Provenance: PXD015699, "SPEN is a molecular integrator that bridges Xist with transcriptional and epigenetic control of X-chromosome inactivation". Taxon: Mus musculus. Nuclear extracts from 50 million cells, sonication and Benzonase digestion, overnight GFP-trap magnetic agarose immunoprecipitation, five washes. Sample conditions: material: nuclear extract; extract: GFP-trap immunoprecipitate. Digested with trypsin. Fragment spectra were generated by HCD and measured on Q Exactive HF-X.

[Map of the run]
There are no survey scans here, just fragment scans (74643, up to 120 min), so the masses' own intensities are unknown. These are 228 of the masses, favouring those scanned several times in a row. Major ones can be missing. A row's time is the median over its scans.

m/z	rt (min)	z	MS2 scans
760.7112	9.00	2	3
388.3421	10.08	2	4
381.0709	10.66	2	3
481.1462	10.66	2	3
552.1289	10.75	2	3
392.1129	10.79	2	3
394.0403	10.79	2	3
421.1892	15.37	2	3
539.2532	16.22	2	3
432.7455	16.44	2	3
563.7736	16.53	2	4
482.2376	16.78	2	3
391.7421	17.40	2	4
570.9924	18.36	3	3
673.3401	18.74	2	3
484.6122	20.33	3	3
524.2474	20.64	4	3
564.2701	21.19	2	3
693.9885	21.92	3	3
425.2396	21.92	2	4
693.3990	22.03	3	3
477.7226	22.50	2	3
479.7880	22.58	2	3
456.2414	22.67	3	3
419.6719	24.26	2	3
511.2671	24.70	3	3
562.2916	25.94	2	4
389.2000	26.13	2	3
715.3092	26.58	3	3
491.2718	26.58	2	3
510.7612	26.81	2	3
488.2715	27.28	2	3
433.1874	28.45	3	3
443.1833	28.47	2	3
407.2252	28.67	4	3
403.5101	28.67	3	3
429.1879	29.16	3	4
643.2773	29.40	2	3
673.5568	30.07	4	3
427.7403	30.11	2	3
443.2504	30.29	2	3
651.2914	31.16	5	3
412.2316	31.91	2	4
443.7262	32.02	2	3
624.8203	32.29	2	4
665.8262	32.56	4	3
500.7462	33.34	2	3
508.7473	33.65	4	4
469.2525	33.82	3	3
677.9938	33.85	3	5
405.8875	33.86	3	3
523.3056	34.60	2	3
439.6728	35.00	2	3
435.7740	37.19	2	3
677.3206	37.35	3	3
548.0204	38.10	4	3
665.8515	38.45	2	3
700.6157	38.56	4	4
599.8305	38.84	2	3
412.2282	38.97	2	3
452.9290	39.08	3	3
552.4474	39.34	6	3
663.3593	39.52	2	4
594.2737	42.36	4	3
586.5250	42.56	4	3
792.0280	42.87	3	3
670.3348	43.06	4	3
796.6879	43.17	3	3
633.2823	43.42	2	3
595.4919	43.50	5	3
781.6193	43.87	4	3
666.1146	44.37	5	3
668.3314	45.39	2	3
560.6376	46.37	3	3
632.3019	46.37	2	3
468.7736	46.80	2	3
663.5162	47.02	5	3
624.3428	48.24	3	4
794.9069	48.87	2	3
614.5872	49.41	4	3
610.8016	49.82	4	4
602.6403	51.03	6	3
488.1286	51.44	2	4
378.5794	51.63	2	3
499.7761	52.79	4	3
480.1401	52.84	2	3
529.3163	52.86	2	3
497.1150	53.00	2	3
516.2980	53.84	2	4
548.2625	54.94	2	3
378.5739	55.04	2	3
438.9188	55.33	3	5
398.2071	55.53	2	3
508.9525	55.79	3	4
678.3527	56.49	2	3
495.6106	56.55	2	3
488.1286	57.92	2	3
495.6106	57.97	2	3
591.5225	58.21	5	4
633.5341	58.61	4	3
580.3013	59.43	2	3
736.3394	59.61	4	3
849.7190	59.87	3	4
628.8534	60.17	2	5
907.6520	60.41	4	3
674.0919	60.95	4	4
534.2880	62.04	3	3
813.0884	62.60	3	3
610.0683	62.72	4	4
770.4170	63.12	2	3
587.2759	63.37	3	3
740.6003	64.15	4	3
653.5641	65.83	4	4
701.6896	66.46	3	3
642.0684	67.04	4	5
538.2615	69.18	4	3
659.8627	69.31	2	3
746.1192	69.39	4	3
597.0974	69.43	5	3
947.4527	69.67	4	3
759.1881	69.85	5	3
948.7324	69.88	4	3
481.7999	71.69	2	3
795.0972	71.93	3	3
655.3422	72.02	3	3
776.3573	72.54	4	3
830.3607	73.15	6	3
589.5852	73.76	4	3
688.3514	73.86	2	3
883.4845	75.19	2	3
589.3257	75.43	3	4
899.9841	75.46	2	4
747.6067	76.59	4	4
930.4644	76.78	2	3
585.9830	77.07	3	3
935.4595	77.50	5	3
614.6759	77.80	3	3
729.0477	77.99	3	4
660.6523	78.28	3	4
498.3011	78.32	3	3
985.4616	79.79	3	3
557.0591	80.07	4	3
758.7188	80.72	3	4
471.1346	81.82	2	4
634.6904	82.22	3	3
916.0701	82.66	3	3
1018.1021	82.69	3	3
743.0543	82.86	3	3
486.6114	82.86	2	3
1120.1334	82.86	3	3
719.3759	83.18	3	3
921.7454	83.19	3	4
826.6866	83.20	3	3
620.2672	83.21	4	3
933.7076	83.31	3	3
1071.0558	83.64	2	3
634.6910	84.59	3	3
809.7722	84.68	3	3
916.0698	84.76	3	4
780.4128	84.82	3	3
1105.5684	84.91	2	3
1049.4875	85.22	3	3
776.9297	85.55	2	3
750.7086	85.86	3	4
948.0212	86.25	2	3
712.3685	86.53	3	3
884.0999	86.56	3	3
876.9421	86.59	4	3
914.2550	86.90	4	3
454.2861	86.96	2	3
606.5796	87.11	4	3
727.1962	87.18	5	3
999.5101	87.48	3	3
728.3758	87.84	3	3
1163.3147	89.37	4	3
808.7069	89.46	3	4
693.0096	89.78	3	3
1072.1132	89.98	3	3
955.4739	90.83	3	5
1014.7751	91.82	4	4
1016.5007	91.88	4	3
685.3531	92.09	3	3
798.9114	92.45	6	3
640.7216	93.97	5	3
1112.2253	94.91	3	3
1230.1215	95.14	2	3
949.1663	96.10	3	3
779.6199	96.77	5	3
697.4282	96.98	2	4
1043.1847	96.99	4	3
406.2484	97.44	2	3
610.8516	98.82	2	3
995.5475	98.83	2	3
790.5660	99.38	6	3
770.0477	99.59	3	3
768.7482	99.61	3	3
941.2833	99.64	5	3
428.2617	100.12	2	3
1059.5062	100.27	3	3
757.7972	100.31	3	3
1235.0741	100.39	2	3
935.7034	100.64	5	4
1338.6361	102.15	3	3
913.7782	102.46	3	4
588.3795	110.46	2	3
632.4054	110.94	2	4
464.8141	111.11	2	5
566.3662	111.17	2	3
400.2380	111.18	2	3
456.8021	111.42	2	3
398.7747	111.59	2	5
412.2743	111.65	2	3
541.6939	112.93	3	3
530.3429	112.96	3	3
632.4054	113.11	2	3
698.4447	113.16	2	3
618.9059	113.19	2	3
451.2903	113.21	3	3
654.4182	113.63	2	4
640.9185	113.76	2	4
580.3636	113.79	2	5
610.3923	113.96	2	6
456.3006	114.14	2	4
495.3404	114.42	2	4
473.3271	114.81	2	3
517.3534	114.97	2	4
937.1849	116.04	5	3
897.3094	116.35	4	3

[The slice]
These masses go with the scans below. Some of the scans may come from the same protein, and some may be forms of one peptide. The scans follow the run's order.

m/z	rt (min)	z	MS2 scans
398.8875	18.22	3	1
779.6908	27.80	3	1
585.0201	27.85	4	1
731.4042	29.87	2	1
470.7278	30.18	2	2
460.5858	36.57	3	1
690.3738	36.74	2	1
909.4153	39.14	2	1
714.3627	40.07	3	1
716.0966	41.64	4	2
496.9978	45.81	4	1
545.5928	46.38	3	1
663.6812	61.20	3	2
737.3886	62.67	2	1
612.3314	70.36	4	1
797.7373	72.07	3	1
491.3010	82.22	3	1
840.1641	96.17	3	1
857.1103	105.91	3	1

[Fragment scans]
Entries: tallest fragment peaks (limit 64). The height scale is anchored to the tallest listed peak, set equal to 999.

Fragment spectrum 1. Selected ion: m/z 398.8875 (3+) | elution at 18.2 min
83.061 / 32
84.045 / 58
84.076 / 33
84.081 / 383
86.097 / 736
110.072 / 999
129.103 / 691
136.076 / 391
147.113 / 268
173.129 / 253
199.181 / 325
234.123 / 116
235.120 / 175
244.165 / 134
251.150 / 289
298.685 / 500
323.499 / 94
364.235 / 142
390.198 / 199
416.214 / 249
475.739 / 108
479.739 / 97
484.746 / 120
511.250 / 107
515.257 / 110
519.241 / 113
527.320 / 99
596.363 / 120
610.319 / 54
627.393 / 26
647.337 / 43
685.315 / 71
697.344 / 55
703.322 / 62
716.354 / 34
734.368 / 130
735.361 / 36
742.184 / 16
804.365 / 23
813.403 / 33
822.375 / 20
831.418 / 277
Leading candidate: LLHPSKEGADK
Conf.: 99%
Peak identities: 110.072 = Imm-H | 86.097 = Imm-L/I | 129.103 = y1-H2O | 84.081 = Imm-K-NH3 | 199.181 = a2 | 251.150 = internal-LH | 831.418 = y8 | 147.113 = y1 | 416.214 = y8 2+ | 390.198 = y4 | 235.120 = internal-HP | 364.235 = b3 | 734.368 = y7 | 484.746 = y9 2+ | 519.241 = y5 | 475.739 = y9-H2O 2+ | 323.499 = y9 3+ | 84.045 = Imm-E-H2O | 647.337 = y6 | 716.354 = y7-H2O | 813.403 = y8-H2O

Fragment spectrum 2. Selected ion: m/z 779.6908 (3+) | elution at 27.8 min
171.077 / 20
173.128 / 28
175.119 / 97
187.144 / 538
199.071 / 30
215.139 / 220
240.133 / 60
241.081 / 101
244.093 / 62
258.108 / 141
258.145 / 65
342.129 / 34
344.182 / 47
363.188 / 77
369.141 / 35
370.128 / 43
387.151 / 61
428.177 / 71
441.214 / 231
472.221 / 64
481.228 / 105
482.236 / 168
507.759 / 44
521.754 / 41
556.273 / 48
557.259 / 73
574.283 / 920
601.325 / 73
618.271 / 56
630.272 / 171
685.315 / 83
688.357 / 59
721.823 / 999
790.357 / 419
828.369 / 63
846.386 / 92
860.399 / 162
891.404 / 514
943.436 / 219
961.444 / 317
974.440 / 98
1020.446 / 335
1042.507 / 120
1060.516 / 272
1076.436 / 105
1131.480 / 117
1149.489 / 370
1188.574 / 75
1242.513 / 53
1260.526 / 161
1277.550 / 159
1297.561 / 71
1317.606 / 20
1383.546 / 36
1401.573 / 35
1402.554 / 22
Leading candidate: TIEKESGDTVQEETSEPNSEK
Conf.: 99%
Peak identities: 574.283 = y5 | 187.144 = a2 | 891.404 = y8 | 790.357 = y7 | 1149.489 = y10 | 1020.446 = y9 | 961.444 = b9 | 1060.516 = b10 | 215.139 = b2 | 943.436 = b9-H2O | 630.272 = y11-H2O 2+ | 860.399 = b8 | 1260.526 = y11-NH3 | 1277.550 = y11 | 258.108 = internal-QE | 1042.507 = b10-H2O | 1131.480 = y10-H2O | 481.228 = b9 2+ | 685.315 = y6-H2O | 363.188 = y3 | 1188.574 = b11 | 557.259 = y5-NH3 | 428.177 = internal-SEPN | 258.145 = y2-H2O | 472.221 = b9-H2O 2+ | 387.151 = internal-QEE | 688.357 = b6 | 556.273 = y5-H2O | 344.182 = b3 | 521.754 = b10-H2O 2+ | 369.141 = internal-QEE-H2O | 1317.606 = b12

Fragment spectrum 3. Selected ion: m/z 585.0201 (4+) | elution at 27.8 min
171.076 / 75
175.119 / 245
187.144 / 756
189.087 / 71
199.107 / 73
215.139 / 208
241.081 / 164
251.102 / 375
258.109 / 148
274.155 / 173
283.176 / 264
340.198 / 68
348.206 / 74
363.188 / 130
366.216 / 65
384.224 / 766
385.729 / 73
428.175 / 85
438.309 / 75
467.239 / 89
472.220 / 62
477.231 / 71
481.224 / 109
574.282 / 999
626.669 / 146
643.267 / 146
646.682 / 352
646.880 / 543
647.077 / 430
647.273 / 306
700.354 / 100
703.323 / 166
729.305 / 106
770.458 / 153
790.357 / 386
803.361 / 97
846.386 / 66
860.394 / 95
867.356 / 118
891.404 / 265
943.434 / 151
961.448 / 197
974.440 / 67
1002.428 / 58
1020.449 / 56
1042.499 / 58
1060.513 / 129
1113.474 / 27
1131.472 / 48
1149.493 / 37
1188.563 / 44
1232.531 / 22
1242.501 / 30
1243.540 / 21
Same neutral mass as scan 2, at another charge and at about the same time. The peaks in common include scan 2's b10, b11, y3, y5, y7, y8, y9 and y10.
Leading candidate: TIEKESGDTVQEETSEPNSEK
Conf.: 99%
Peak identities: 574.282 = y5 | 187.144 = a2 | 790.357 = y7 | 891.404 = y8 | 215.139 = b2 | 961.448 = b9 | 703.323 = y6 | 943.434 = b9-H2O | 258.109 = internal-QE | 363.188 = y3 | 1060.513 = b10 | 481.224 = b9 2+ | 860.394 = b8 | 428.175 = internal-SEPN | 171.076 = internal-TS-H2O | 477.231 = y4 | 189.087 = internal-TS | 472.220 = b9-H2O 2+ | 1002.428 = y9-H2O | 1042.499 = b10-H2O | 1020.449 = y9 | 1131.472 = y10-H2O | 1188.563 = b11 | 1149.493 = y10

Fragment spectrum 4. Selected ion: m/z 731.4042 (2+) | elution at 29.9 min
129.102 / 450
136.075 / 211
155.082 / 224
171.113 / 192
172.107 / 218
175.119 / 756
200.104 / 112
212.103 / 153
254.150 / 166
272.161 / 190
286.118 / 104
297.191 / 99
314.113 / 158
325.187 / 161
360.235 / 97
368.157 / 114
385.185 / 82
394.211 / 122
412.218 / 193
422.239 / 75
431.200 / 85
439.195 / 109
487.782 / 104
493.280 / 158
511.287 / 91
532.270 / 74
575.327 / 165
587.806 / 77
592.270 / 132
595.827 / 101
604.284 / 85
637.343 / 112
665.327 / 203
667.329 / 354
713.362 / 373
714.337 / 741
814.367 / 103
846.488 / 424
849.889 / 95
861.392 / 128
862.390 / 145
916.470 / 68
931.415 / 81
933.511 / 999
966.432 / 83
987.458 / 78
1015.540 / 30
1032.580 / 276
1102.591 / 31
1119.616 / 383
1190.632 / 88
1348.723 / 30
Leading candidate: LGTASVSGTITNGKR
Conf.: 99%
Peak identities: 933.511 = y9 | 175.119 = y1 | 846.488 = y8 | 1119.616 = y11 | 1032.580 = y10 | 412.218 = b5-H2O | 171.113 = b2 | 272.161 = b3 | 254.150 = b3-H2O | 575.327 = y5 | 325.187 = b4-H2O | 637.343 = y13-H2O 2+ | 595.827 = y12 2+ | 360.235 = y3 | 511.287 = b6-H2O | 1190.632 = y12 | 1102.591 = b12 | 1348.723 = y14 | 1015.540 = y10-NH3

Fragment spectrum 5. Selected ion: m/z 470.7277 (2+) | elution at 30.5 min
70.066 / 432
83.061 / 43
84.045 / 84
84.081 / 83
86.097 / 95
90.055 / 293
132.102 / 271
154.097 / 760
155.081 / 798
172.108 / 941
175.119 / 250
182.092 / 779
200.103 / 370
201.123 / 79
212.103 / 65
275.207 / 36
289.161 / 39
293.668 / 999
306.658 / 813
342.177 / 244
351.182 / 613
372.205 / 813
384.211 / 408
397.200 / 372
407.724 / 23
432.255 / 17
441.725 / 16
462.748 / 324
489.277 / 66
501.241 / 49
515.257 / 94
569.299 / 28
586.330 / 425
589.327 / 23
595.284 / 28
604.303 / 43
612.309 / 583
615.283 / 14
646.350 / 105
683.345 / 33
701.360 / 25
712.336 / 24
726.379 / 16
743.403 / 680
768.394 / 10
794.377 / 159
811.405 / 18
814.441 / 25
Leading candidate: DLPNPDNR
Conf.: 90%
Peak identities: 70.066 = Imm-P | 175.119 = y1 | 86.097 = Imm-L/I | 201.123 = a2 | 501.241 = y4 | 289.161 = y2 | 712.336 = y6 | 615.283 = y5

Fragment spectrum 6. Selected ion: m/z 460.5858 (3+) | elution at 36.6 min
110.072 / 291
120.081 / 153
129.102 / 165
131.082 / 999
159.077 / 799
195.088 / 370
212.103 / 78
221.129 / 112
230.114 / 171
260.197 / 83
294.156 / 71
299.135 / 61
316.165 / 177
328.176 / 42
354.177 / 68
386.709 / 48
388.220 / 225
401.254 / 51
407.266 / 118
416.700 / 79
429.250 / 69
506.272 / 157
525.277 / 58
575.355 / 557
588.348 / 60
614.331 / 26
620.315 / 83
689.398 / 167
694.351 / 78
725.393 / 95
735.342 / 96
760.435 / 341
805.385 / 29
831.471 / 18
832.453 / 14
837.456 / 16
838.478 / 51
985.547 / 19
Leading candidate: GHVTFLSIHPSGK
Conf.: 99%
Peak identities: 195.088 = b2 | 110.072 = Imm-H | 388.220 = y4 | 129.102 = y1-H2O | 120.081 = Imm-F | 725.393 = y7 | 294.156 = b3 | 525.277 = y5 | 838.478 = y8 | 985.547 = y9 | 837.456 = b8-H2O
Probable second peptide in the scan: SAANPAFLK/2 at m/z 459.76, with 159.077 = b2 | 230.114 = b3 | 260.197 = y2 | 407.266 = y3 | 575.355 = y5 | 689.398 = y6 | 760.435 = y7 | 831.471 = y8

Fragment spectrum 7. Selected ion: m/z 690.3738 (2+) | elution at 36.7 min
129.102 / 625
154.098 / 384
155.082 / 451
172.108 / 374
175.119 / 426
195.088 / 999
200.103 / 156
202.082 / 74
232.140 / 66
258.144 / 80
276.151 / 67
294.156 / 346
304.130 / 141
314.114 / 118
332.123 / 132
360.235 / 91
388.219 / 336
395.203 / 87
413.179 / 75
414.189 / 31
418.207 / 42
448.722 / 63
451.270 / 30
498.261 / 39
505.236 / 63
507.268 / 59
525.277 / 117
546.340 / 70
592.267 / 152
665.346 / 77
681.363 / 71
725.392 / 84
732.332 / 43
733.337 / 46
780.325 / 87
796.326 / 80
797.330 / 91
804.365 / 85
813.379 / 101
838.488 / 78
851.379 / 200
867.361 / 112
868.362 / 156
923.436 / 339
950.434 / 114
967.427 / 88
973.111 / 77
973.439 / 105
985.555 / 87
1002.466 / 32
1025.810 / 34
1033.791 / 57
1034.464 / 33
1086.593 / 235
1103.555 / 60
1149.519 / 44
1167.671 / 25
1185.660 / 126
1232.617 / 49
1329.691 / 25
The same neutral mass as scan 6, in a different charge state and at about the same time. Shared peaks include that scan's b2, b3, y4, y5, y7 and y9.
Leading candidate: GHVTFLSIHPSGK
Conf.: 99%
Peak identities: 195.088 = b2 | 129.102 = y1-H2O | 294.156 = b3 | 388.219 = y4 | 1086.593 = y10 | 1185.660 = y11 | 525.277 = y5 | 985.555 = y9 | 395.203 = b4 | 725.392 = y7 | 681.363 = precursor-H2O 2+ | 507.268 = y5-H2O

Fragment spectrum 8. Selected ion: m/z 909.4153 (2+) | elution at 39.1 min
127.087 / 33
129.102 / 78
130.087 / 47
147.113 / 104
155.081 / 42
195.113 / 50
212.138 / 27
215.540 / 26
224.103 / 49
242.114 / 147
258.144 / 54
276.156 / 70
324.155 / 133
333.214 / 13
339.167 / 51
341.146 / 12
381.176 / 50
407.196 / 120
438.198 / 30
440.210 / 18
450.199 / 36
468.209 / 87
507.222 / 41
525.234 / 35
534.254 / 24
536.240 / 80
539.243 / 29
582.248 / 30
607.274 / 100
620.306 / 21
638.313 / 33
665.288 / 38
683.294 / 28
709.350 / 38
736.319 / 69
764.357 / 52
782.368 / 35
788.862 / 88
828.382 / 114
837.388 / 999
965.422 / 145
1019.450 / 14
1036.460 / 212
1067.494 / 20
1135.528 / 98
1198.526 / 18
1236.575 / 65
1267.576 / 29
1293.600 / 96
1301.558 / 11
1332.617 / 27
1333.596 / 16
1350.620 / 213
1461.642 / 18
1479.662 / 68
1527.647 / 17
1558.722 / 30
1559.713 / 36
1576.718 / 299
Leading candidate: SGPPEGGTVATQEAEMEK
Conf.: 99%
Peak identities: 837.388 = y16 2+ | 1576.718 = y15 | 1350.620 = y13 | 1036.460 = y9 | 242.114 = b3 | 965.422 = y8 | 324.155 = internal-PPE | 407.196 = y3 | 828.382 = y16-H2O 2+ | 147.113 = y1 | 607.274 = y5 | 1135.528 = y10 | 1293.600 = y12 | 788.862 = y15 2+ | 468.209 = b5 | 536.240 = y4 | 129.102 = y1-H2O | 276.156 = y2 | 736.319 = y6 | 1479.662 = y14 | 1236.575 = y11 | 258.144 = y2-H2O | 764.357 = b9-H2O | 339.167 = b4 | 195.113 = internal-PP | 381.176 = internal-GPPE | 224.103 = b3-H2O | 130.087 = y1-NH3 | 155.081 = internal-GP | 507.222 = b6-H2O | 665.288 = b8-H2O | 450.199 = b5-H2O | 782.368 = b9 | 525.234 = b6 | 127.087 = internal-GP-CO | 438.198 = internal-PPEGG | 582.248 = b7 | 539.243 = internal-PPEGGT | 683.294 = b8 | 1332.617 = y13-H2O | 1461.642 = y14-H2O | 1333.596 = y13-NH3 | 341.146 = internal-PEGG

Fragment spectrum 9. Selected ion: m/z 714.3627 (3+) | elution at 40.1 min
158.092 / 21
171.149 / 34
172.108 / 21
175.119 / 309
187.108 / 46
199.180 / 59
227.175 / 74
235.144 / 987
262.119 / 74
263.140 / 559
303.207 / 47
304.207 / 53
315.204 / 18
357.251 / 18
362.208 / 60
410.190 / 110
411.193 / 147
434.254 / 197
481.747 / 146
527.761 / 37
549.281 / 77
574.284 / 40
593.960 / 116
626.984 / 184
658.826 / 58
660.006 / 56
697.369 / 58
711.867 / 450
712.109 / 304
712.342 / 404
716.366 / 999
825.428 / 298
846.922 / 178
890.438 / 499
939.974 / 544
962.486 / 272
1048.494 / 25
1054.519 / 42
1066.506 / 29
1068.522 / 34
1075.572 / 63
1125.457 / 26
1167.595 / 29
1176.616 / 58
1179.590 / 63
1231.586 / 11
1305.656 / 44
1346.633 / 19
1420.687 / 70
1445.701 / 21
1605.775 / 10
Leading candidate: YVVSGSKDETIHIYDMKR
Conf.: 99%
Peak identities: 235.144 = a2 | 263.140 = b2 | 939.974 = y16 2+ | 890.438 = y15 2+ | 712.342 = y5 | 175.119 = y1 | 825.428 = y6 | 962.486 = y7 | 434.254 = y3 | 626.984 = y16 3+ | 846.922 = y14 2+ | 481.747 = y7 2+ | 593.960 = y15 3+ | 549.281 = y4 | 1420.687 = y11 | 1075.572 = y8 | 1179.590 = b11 | 362.208 = b3 | 1176.616 = y9 | 658.826 = b12 2+ | 660.006 = y17 3+ | 187.108 = internal-VS | 1305.656 = y10 | 1066.506 = b10 | 1048.494 = b10-H2O | 158.092 = y1-NH3

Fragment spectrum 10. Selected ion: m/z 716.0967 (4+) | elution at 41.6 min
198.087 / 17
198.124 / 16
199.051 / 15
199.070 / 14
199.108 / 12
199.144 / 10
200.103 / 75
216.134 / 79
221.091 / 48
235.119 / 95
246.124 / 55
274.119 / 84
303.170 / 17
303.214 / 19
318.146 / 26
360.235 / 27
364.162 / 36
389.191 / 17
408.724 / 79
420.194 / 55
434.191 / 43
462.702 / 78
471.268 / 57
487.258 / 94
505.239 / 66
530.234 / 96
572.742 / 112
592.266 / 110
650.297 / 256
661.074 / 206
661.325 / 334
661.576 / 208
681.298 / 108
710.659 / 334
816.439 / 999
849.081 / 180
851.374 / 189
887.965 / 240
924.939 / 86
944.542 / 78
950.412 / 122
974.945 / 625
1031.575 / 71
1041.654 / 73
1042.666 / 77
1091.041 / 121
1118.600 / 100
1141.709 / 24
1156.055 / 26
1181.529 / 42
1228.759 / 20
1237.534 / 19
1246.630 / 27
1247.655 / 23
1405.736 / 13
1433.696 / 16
Leading candidate: YGPPHEPDGHGLAESAQSSKPSNVMLR
Conf.: 90%
Peak identities: 816.439 = y7 | 661.325 = y25 4+ isotope | 887.965 = y17 2+ | 661.576 = y25 4+ 2nd isotope | 661.074 = y25 4+ | 950.412 = b9 | 1091.041 = y21 2+ | 572.742 = b11 2+ | 681.298 = b6 | 1118.600 = y10 | 408.724 = y7 2+ | 944.542 = y8 | 1031.575 = y9 | 221.091 = b2 | 364.162 = internal-PHE | 318.146 = b3 | 389.191 = internal-GPPH

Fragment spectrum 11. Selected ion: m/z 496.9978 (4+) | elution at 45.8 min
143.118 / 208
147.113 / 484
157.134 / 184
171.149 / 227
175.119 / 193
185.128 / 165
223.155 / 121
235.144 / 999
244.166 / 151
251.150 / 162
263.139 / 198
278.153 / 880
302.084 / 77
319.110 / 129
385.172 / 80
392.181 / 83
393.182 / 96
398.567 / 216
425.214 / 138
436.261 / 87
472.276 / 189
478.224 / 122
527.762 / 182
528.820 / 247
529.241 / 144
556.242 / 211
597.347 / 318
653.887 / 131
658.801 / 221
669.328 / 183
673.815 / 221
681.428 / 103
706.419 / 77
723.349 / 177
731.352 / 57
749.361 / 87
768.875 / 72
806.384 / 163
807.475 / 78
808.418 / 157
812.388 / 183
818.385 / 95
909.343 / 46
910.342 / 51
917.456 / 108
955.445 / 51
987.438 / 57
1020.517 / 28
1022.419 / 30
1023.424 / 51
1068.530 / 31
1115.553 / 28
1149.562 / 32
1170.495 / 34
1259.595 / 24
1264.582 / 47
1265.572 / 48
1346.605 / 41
Against scan 9, this peptide measures about 156.10 Da lighter. Recurring here: that scan's b2. Shifted by that mass: that scan's y3 to 278.153 (y2 here), y4 to 393.182 (y3 here), y5 to 556.242 (y4 here), y6 to 669.328 (y5 here), y7 to 806.384 (y6 here).
Leading candidate: YVVSGSKDETIHIYDMK
Conf.: 99%
Peak identities: 235.144 = a2 | 278.153 = y2 | 147.113 = y1 | 556.242 = y4 | 263.139 = b2 | 669.328 = y5 | 812.388 = y14 2+ | 806.384 = y6 | 251.150 = internal-IH | 529.241 = internal-HIYD | 223.155 = internal-IH-CO | 393.182 = y3 | 392.181 = internal-IYD | 768.875 = y13 2+ | 731.352 = y12-H2O 2+ | 1264.582 = y10 | 1149.562 = y9 | 1020.517 = y8

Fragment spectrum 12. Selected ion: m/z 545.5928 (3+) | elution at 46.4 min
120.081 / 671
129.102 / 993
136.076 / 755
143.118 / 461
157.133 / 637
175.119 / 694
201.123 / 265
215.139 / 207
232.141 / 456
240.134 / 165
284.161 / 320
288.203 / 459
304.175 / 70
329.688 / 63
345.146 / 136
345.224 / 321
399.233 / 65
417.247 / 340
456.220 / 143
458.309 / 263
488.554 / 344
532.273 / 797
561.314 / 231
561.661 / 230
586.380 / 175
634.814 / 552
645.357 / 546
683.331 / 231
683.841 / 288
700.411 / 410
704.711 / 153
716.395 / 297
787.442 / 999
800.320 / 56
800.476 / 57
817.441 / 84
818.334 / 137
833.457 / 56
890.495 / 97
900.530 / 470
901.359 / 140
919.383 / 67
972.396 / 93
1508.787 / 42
Leading candidate: SAEHYTETALDEIR
Conf.: 99%
Peak identities: 532.273 = y4 | 136.076 = Imm-Y | 175.119 = y1 | 645.357 = y5 | 288.203 = y2 | 417.247 = y3 | 716.395 = y6 | 818.334 = b7 | 345.146 = b6 2+ | 817.441 = y7 | 919.383 = b8 | 399.233 = y3-H2O | 800.320 = b7-H2O

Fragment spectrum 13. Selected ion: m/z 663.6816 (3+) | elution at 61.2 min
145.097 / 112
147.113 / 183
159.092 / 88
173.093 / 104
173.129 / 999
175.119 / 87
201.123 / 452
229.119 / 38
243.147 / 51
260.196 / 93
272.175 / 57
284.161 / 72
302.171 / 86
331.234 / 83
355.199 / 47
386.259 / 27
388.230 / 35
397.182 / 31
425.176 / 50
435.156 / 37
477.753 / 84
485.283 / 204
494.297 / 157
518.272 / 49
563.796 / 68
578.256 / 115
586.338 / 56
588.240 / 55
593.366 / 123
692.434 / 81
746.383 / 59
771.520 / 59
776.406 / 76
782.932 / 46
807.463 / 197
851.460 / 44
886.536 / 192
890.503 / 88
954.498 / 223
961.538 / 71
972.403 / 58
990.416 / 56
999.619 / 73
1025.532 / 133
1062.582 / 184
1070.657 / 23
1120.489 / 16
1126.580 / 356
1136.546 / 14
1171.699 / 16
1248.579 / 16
Relative to scan 12, the neutral mass is about 354.27 Da heavier. Shifted by that mass: scan 12's y4 to 886.536 (y7 here), y5 to 999.619 (y8 here), y6 to 1070.657 (y9 here), y7 to 1171.699 (y10 here).
Leading candidate: SAEHYTETALDEIRLLK
Conf.: 99%
Peak identities: 886.536 = y7 | 147.113 = y1 | 260.196 = y2 | 999.619 = y8 | 972.403 = b9-H2O | 990.416 = b9 | 588.240 = b5 | 425.176 = b4 | 782.932 = y13 2+ | 851.460 = y14 2+ | 397.182 = a4 | 386.259 = y6 2+ | 1070.657 = y9 | 1171.699 = y10
Probable second peptide in the scan: TVTAM(ox)DVVYALK/2 at m/z 663.85, with 201.123 = b2 | 302.171 = b3 | 331.234 = y3 | 494.297 = y4 | 593.366 = y5 | 692.434 = y6 | 807.463 = y7 | 954.498 = y8 | 1025.532 = y9 | 1126.580 = y10

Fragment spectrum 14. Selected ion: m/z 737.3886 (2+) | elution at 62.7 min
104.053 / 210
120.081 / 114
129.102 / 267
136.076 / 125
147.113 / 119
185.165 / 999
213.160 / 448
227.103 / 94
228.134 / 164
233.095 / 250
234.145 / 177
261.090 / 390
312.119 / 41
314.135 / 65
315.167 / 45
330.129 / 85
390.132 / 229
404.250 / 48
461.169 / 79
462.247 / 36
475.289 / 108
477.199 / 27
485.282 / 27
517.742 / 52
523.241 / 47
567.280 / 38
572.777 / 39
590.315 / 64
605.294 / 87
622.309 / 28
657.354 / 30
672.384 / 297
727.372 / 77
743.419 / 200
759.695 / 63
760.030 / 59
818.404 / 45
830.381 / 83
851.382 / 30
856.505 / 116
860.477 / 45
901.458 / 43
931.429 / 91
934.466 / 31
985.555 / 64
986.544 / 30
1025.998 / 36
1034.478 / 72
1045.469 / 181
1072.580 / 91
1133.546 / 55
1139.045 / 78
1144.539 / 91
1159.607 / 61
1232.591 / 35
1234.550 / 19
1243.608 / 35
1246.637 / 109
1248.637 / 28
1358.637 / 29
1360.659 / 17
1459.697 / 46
Leading candidate: LNSSSELAPITWR
Conf.: 99%
Peak identities: 672.384 = y5 | 743.419 = y6 | 228.134 = b2 | 856.505 = y7 | 1246.637 = y11 | 1072.580 = y9 | 985.555 = y8 | 1159.607 = y10 | 315.167 = b3 | 462.247 = y3

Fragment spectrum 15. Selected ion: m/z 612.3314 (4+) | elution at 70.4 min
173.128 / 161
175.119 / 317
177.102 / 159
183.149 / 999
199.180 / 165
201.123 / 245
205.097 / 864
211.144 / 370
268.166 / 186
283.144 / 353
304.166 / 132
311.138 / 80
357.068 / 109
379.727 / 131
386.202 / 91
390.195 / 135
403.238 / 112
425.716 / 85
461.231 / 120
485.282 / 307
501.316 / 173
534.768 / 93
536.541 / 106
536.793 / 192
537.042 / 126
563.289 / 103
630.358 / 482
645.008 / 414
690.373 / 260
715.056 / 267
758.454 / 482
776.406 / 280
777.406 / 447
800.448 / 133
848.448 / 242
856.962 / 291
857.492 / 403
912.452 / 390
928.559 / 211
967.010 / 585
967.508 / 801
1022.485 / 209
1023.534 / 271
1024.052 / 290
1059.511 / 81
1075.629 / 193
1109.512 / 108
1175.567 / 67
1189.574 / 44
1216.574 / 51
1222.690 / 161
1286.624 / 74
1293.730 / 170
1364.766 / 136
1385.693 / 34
Leading candidate: FGVPLGYGGPHAAFFAVKENLVR
Conf.: 99%
Peak identities: 183.149 = internal-PL-CO | 205.097 = b2 | 967.508 = y18 2+ isotope | 967.010 = y18 2+ | 758.454 = y6 | 630.358 = y5 | 645.008 = y18 3+ | 211.144 = internal-PL | 175.119 = y1 | 856.962 = y16 2+ | 715.056 = y20 3+ | 848.448 = y16-NH3 2+ | 928.559 = y8 | 1075.629 = y9 | 536.793 = y20 4+ isotope | 268.166 = internal-PLG | 501.316 = y4 | 1293.730 = y11 | 1222.690 = y10 | 177.102 = a2 | 1364.766 = y12 | 304.166 = b3 | 379.727 = y6 2+ | 537.042 = y20 4+ 2nd isotope | 536.541 = y20 4+

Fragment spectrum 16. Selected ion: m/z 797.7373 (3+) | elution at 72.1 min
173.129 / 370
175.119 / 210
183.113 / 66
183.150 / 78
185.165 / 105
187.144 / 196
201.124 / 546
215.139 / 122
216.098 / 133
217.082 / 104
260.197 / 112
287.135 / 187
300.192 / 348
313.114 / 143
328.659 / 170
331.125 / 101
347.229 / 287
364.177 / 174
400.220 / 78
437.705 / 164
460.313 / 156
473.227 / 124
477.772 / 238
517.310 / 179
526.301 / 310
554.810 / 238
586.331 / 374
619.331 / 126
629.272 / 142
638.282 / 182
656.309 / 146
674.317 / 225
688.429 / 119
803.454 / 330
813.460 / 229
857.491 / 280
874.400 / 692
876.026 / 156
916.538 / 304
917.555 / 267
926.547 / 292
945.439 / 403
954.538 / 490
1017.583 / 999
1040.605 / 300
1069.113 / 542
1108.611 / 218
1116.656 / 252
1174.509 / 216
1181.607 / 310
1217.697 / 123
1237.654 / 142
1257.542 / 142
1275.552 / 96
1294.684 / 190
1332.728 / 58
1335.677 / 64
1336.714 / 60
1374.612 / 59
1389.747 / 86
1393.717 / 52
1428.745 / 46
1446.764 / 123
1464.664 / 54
Leading candidate: RSASANSAEAGGDTVTLDDILSLK
Conf.: 99%
Peak identities: 1017.583 = y9 | 874.400 = b9 | 201.124 = internal-TV | 945.439 = b10 | 173.129 = internal-TV-CO | 803.454 = y7 | 916.538 = y8 | 347.229 = y3 | 1116.656 = y10 | 674.317 = b7 | 1174.509 = b13 | 187.144 = internal-TL-CO | 638.282 = b14 2+ | 364.177 = b8-H2O 2+ | 328.659 = b7-H2O 2+ | 437.705 = b9 2+ | 460.313 = y4 | 656.309 = b7-H2O | 629.272 = b14-H2O 2+ | 1257.542 = b14-H2O | 473.227 = b10 2+ | 1217.697 = y11 | 1446.764 = y14 | 215.139 = internal-TL | 688.429 = y6 | 260.197 = y2 | 217.082 = internal-DT | 331.125 = internal-GGDT | 1275.552 = b14 | 1389.747 = y13 | 183.113 = internal-TV-H2O | 1374.612 = b15 | 1332.728 = y12 | 1428.745 = y14-H2O

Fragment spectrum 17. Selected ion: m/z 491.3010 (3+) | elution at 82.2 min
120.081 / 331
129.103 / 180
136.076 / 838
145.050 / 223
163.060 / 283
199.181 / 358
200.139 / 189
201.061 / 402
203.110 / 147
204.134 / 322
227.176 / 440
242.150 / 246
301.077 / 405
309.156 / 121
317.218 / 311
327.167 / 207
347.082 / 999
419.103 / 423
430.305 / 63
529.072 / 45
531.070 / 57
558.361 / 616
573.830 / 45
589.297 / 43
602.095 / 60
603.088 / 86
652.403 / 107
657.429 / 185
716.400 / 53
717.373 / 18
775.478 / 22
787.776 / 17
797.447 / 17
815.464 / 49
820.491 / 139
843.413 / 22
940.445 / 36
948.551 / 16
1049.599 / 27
Leading candidate: LLVPTQYVGAIIGK
Conf.: 99%
Peak identities: 136.076 = Imm-Y | 558.361 = y6 | 227.176 = b2 | 199.181 = a2 | 204.134 = y2 | 317.218 = y3 | 242.150 = internal-GAI | 327.167 = internal-PTQ | 657.429 = y7 | 129.103 = y1-H2O | 820.491 = y8 | 309.156 = internal-PTQ-H2O | 652.403 = b6 | 430.305 = y4 | 815.464 = b7 | 573.830 = y11 2+ | 589.297 = internal-PTQYV | 1049.599 = y10 | 948.551 = y9

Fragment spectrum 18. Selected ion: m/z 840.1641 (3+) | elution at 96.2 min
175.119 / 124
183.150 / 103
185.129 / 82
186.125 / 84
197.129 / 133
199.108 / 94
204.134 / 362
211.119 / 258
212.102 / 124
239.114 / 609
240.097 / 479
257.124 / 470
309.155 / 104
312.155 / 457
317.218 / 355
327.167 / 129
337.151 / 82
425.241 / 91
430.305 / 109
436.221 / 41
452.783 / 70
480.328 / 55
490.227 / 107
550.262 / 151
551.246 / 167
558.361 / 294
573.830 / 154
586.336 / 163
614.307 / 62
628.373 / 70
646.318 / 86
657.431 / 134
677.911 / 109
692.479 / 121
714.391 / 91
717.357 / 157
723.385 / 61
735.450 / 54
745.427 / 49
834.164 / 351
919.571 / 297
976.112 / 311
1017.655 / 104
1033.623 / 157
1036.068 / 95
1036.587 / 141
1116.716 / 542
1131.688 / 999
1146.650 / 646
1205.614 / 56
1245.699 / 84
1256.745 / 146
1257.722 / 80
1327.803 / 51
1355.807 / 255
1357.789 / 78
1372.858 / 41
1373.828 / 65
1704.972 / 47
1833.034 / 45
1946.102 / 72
Compared with scan 17, this peptide measures about 1046.59 Da heavier. Recurring here: scan 17's y2, y3, y4, y6, y7 and y11 2+.
Leading candidate: QQPVDIPLRLLVPTQYVGAIIGK
Conf.: 99%
Peak identities: 1131.688 = y21 2+ | 1146.650 = y11 | 239.114 = b2-H2O | 240.097 = b2-NH3 | 257.124 = b2 | 312.155 = internal-PVD | 204.134 = y2 | 317.218 = y3 | 834.164 = precursor-H2O 3+ | 976.112 = y18 2+ | 919.571 = y17 2+ | 558.361 = y6 | 1355.807 = b12-NH3 | 551.246 = b5-NH3 | 1033.623 = y19 2+ | 573.830 = y11 2+ | 550.262 = b5-H2O | 1256.745 = b11-NH3 | 1036.587 = b19-NH3 2+ | 657.431 = y7 | 197.129 = internal-PV | 327.167 = internal-PTQ | 692.479 = internal-PLRLLV | 677.911 = b12-H2O 2+ | 430.305 = y4 | 490.227 = internal-PTQY | 309.155 = internal-PTQ-H2O | 199.108 = internal-PT | 425.241 = internal-PVDI | 646.318 = internal-PTQYVG | 186.125 = y2-H2O | 337.151 = b3-NH3 | 185.129 = internal-AI | 628.373 = b11-H2O 2+ | 480.328 = internal-IPLR | 735.450 = b13 2+ | 436.221 = b4-NH3

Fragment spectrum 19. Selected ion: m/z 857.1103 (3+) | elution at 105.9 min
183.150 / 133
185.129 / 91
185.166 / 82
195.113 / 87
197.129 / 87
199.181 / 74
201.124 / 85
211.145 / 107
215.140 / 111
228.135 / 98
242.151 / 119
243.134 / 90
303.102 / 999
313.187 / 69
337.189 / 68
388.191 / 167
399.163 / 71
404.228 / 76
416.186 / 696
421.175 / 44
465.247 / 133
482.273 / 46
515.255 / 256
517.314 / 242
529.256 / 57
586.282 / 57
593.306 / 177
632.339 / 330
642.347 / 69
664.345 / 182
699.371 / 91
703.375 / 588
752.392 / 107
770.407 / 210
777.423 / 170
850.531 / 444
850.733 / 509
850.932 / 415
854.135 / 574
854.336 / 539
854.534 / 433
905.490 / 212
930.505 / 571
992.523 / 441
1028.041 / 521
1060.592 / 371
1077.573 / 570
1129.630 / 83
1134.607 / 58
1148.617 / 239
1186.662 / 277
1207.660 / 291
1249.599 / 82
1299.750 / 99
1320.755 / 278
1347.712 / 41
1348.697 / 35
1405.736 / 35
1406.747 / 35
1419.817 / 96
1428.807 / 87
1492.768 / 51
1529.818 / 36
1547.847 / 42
Leading candidate: (ac)-MELVAGSYEQVLFGFTVQRGPAK
Conf.: 90%
Peak identities: 303.102 = b2 | 416.186 = b3 | 1077.573 = y20 2+ | 1028.041 = y19 2+ | 992.523 = y18 2+ | 1060.592 = y10 | 1207.660 = y11 | 1320.755 = y12 | 515.255 = b4 | 388.191 = a3 | 465.247 = internal-LFGF | 228.135 = internal-VAG | 1419.817 = y13 | 201.124 = y2-NH3 | 421.175 = internal-YEQ

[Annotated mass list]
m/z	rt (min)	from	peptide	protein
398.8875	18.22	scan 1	LLHPSKEGADK	Tcf20
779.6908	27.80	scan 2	TIEKESGDTVQEETSEPNSEK	Pak1ip1
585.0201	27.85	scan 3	TIEKESGDTVQEETSEPNSEK	Pak1ip1
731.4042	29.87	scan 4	LGTASVSGTITNGKR	Pak1ip1
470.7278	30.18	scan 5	DLPNPDNR	Tcf20
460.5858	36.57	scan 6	GHVTFLSIHPSGK	Pak1ip1
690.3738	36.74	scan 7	GHVTFLSIHPSGK	Pak1ip1
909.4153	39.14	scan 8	SGPPEGGTVATQEAEMEK	Tcf20
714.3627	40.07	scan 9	YVVSGSKDETIHIYDMKR	Pak1ip1
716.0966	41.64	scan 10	YGPPHEPDGHGLAESAQSSKPSNVMLR	Tcf20
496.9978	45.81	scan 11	YVVSGSKDETIHIYDMK	Pak1ip1
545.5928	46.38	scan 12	SAEHYTETALDEIR	Srpk1
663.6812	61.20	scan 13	SAEHYTETALDEIRLLK	Srpk1
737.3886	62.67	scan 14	LNSSSELAPITWR	Gldc
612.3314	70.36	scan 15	FGVPLGYGGPHAAFFAVKENLVR	Gldc
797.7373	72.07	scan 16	RSASANSAEAGGDTVTLDDILSLK	Tcf20
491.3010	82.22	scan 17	LLVPTQYVGAIIGK	Igf2bp1
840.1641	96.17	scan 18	QQPVDIPLRLLVPTQYVGAIIGK	Igf2bp1
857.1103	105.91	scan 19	(ac)-MELVAGSYEQVLFGFTVQRGPAK	Pak1ip1

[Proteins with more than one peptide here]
- Scans 1, 5, 8, 10 and 16: 5 peptides of Transcription factor 20 (Tcf20, Q9EPQ8). These scans cover residues 1240-1266, 1312-1322, 1347-1354 and 1394-1435 of its 1987 residues.
- Scans 2, 3, 4, 6, 7, 9, 11 and 19: 6 peptides of p21-activated protein kinase-interacting protein 1 (Pak1ip1, Q9DCE5). These scans cover residues 1-23, 54-71, 124-136, 192-206 and 326-346 of its 382 residues.
- Scans 12 and 13: 2 peptides of SRSF protein kinase 1 (Srpk1, O70551). These scans cover residues 113-129 of its 648 residues.
- Scans 14 and 15: 2 peptides of Glycine dehydrogenase (decarboxylating), mitochondrial (Gldc, Q91W43). These scans cover residues 325-347 and 567-579 of its 1025 residues.
- Scans 17 and 18: 2 peptides of Insulin-like growth factor 2 mRNA-binding protein 1 (Igf2bp1, O88477). These scans cover residues 191-213 of its 577 residues.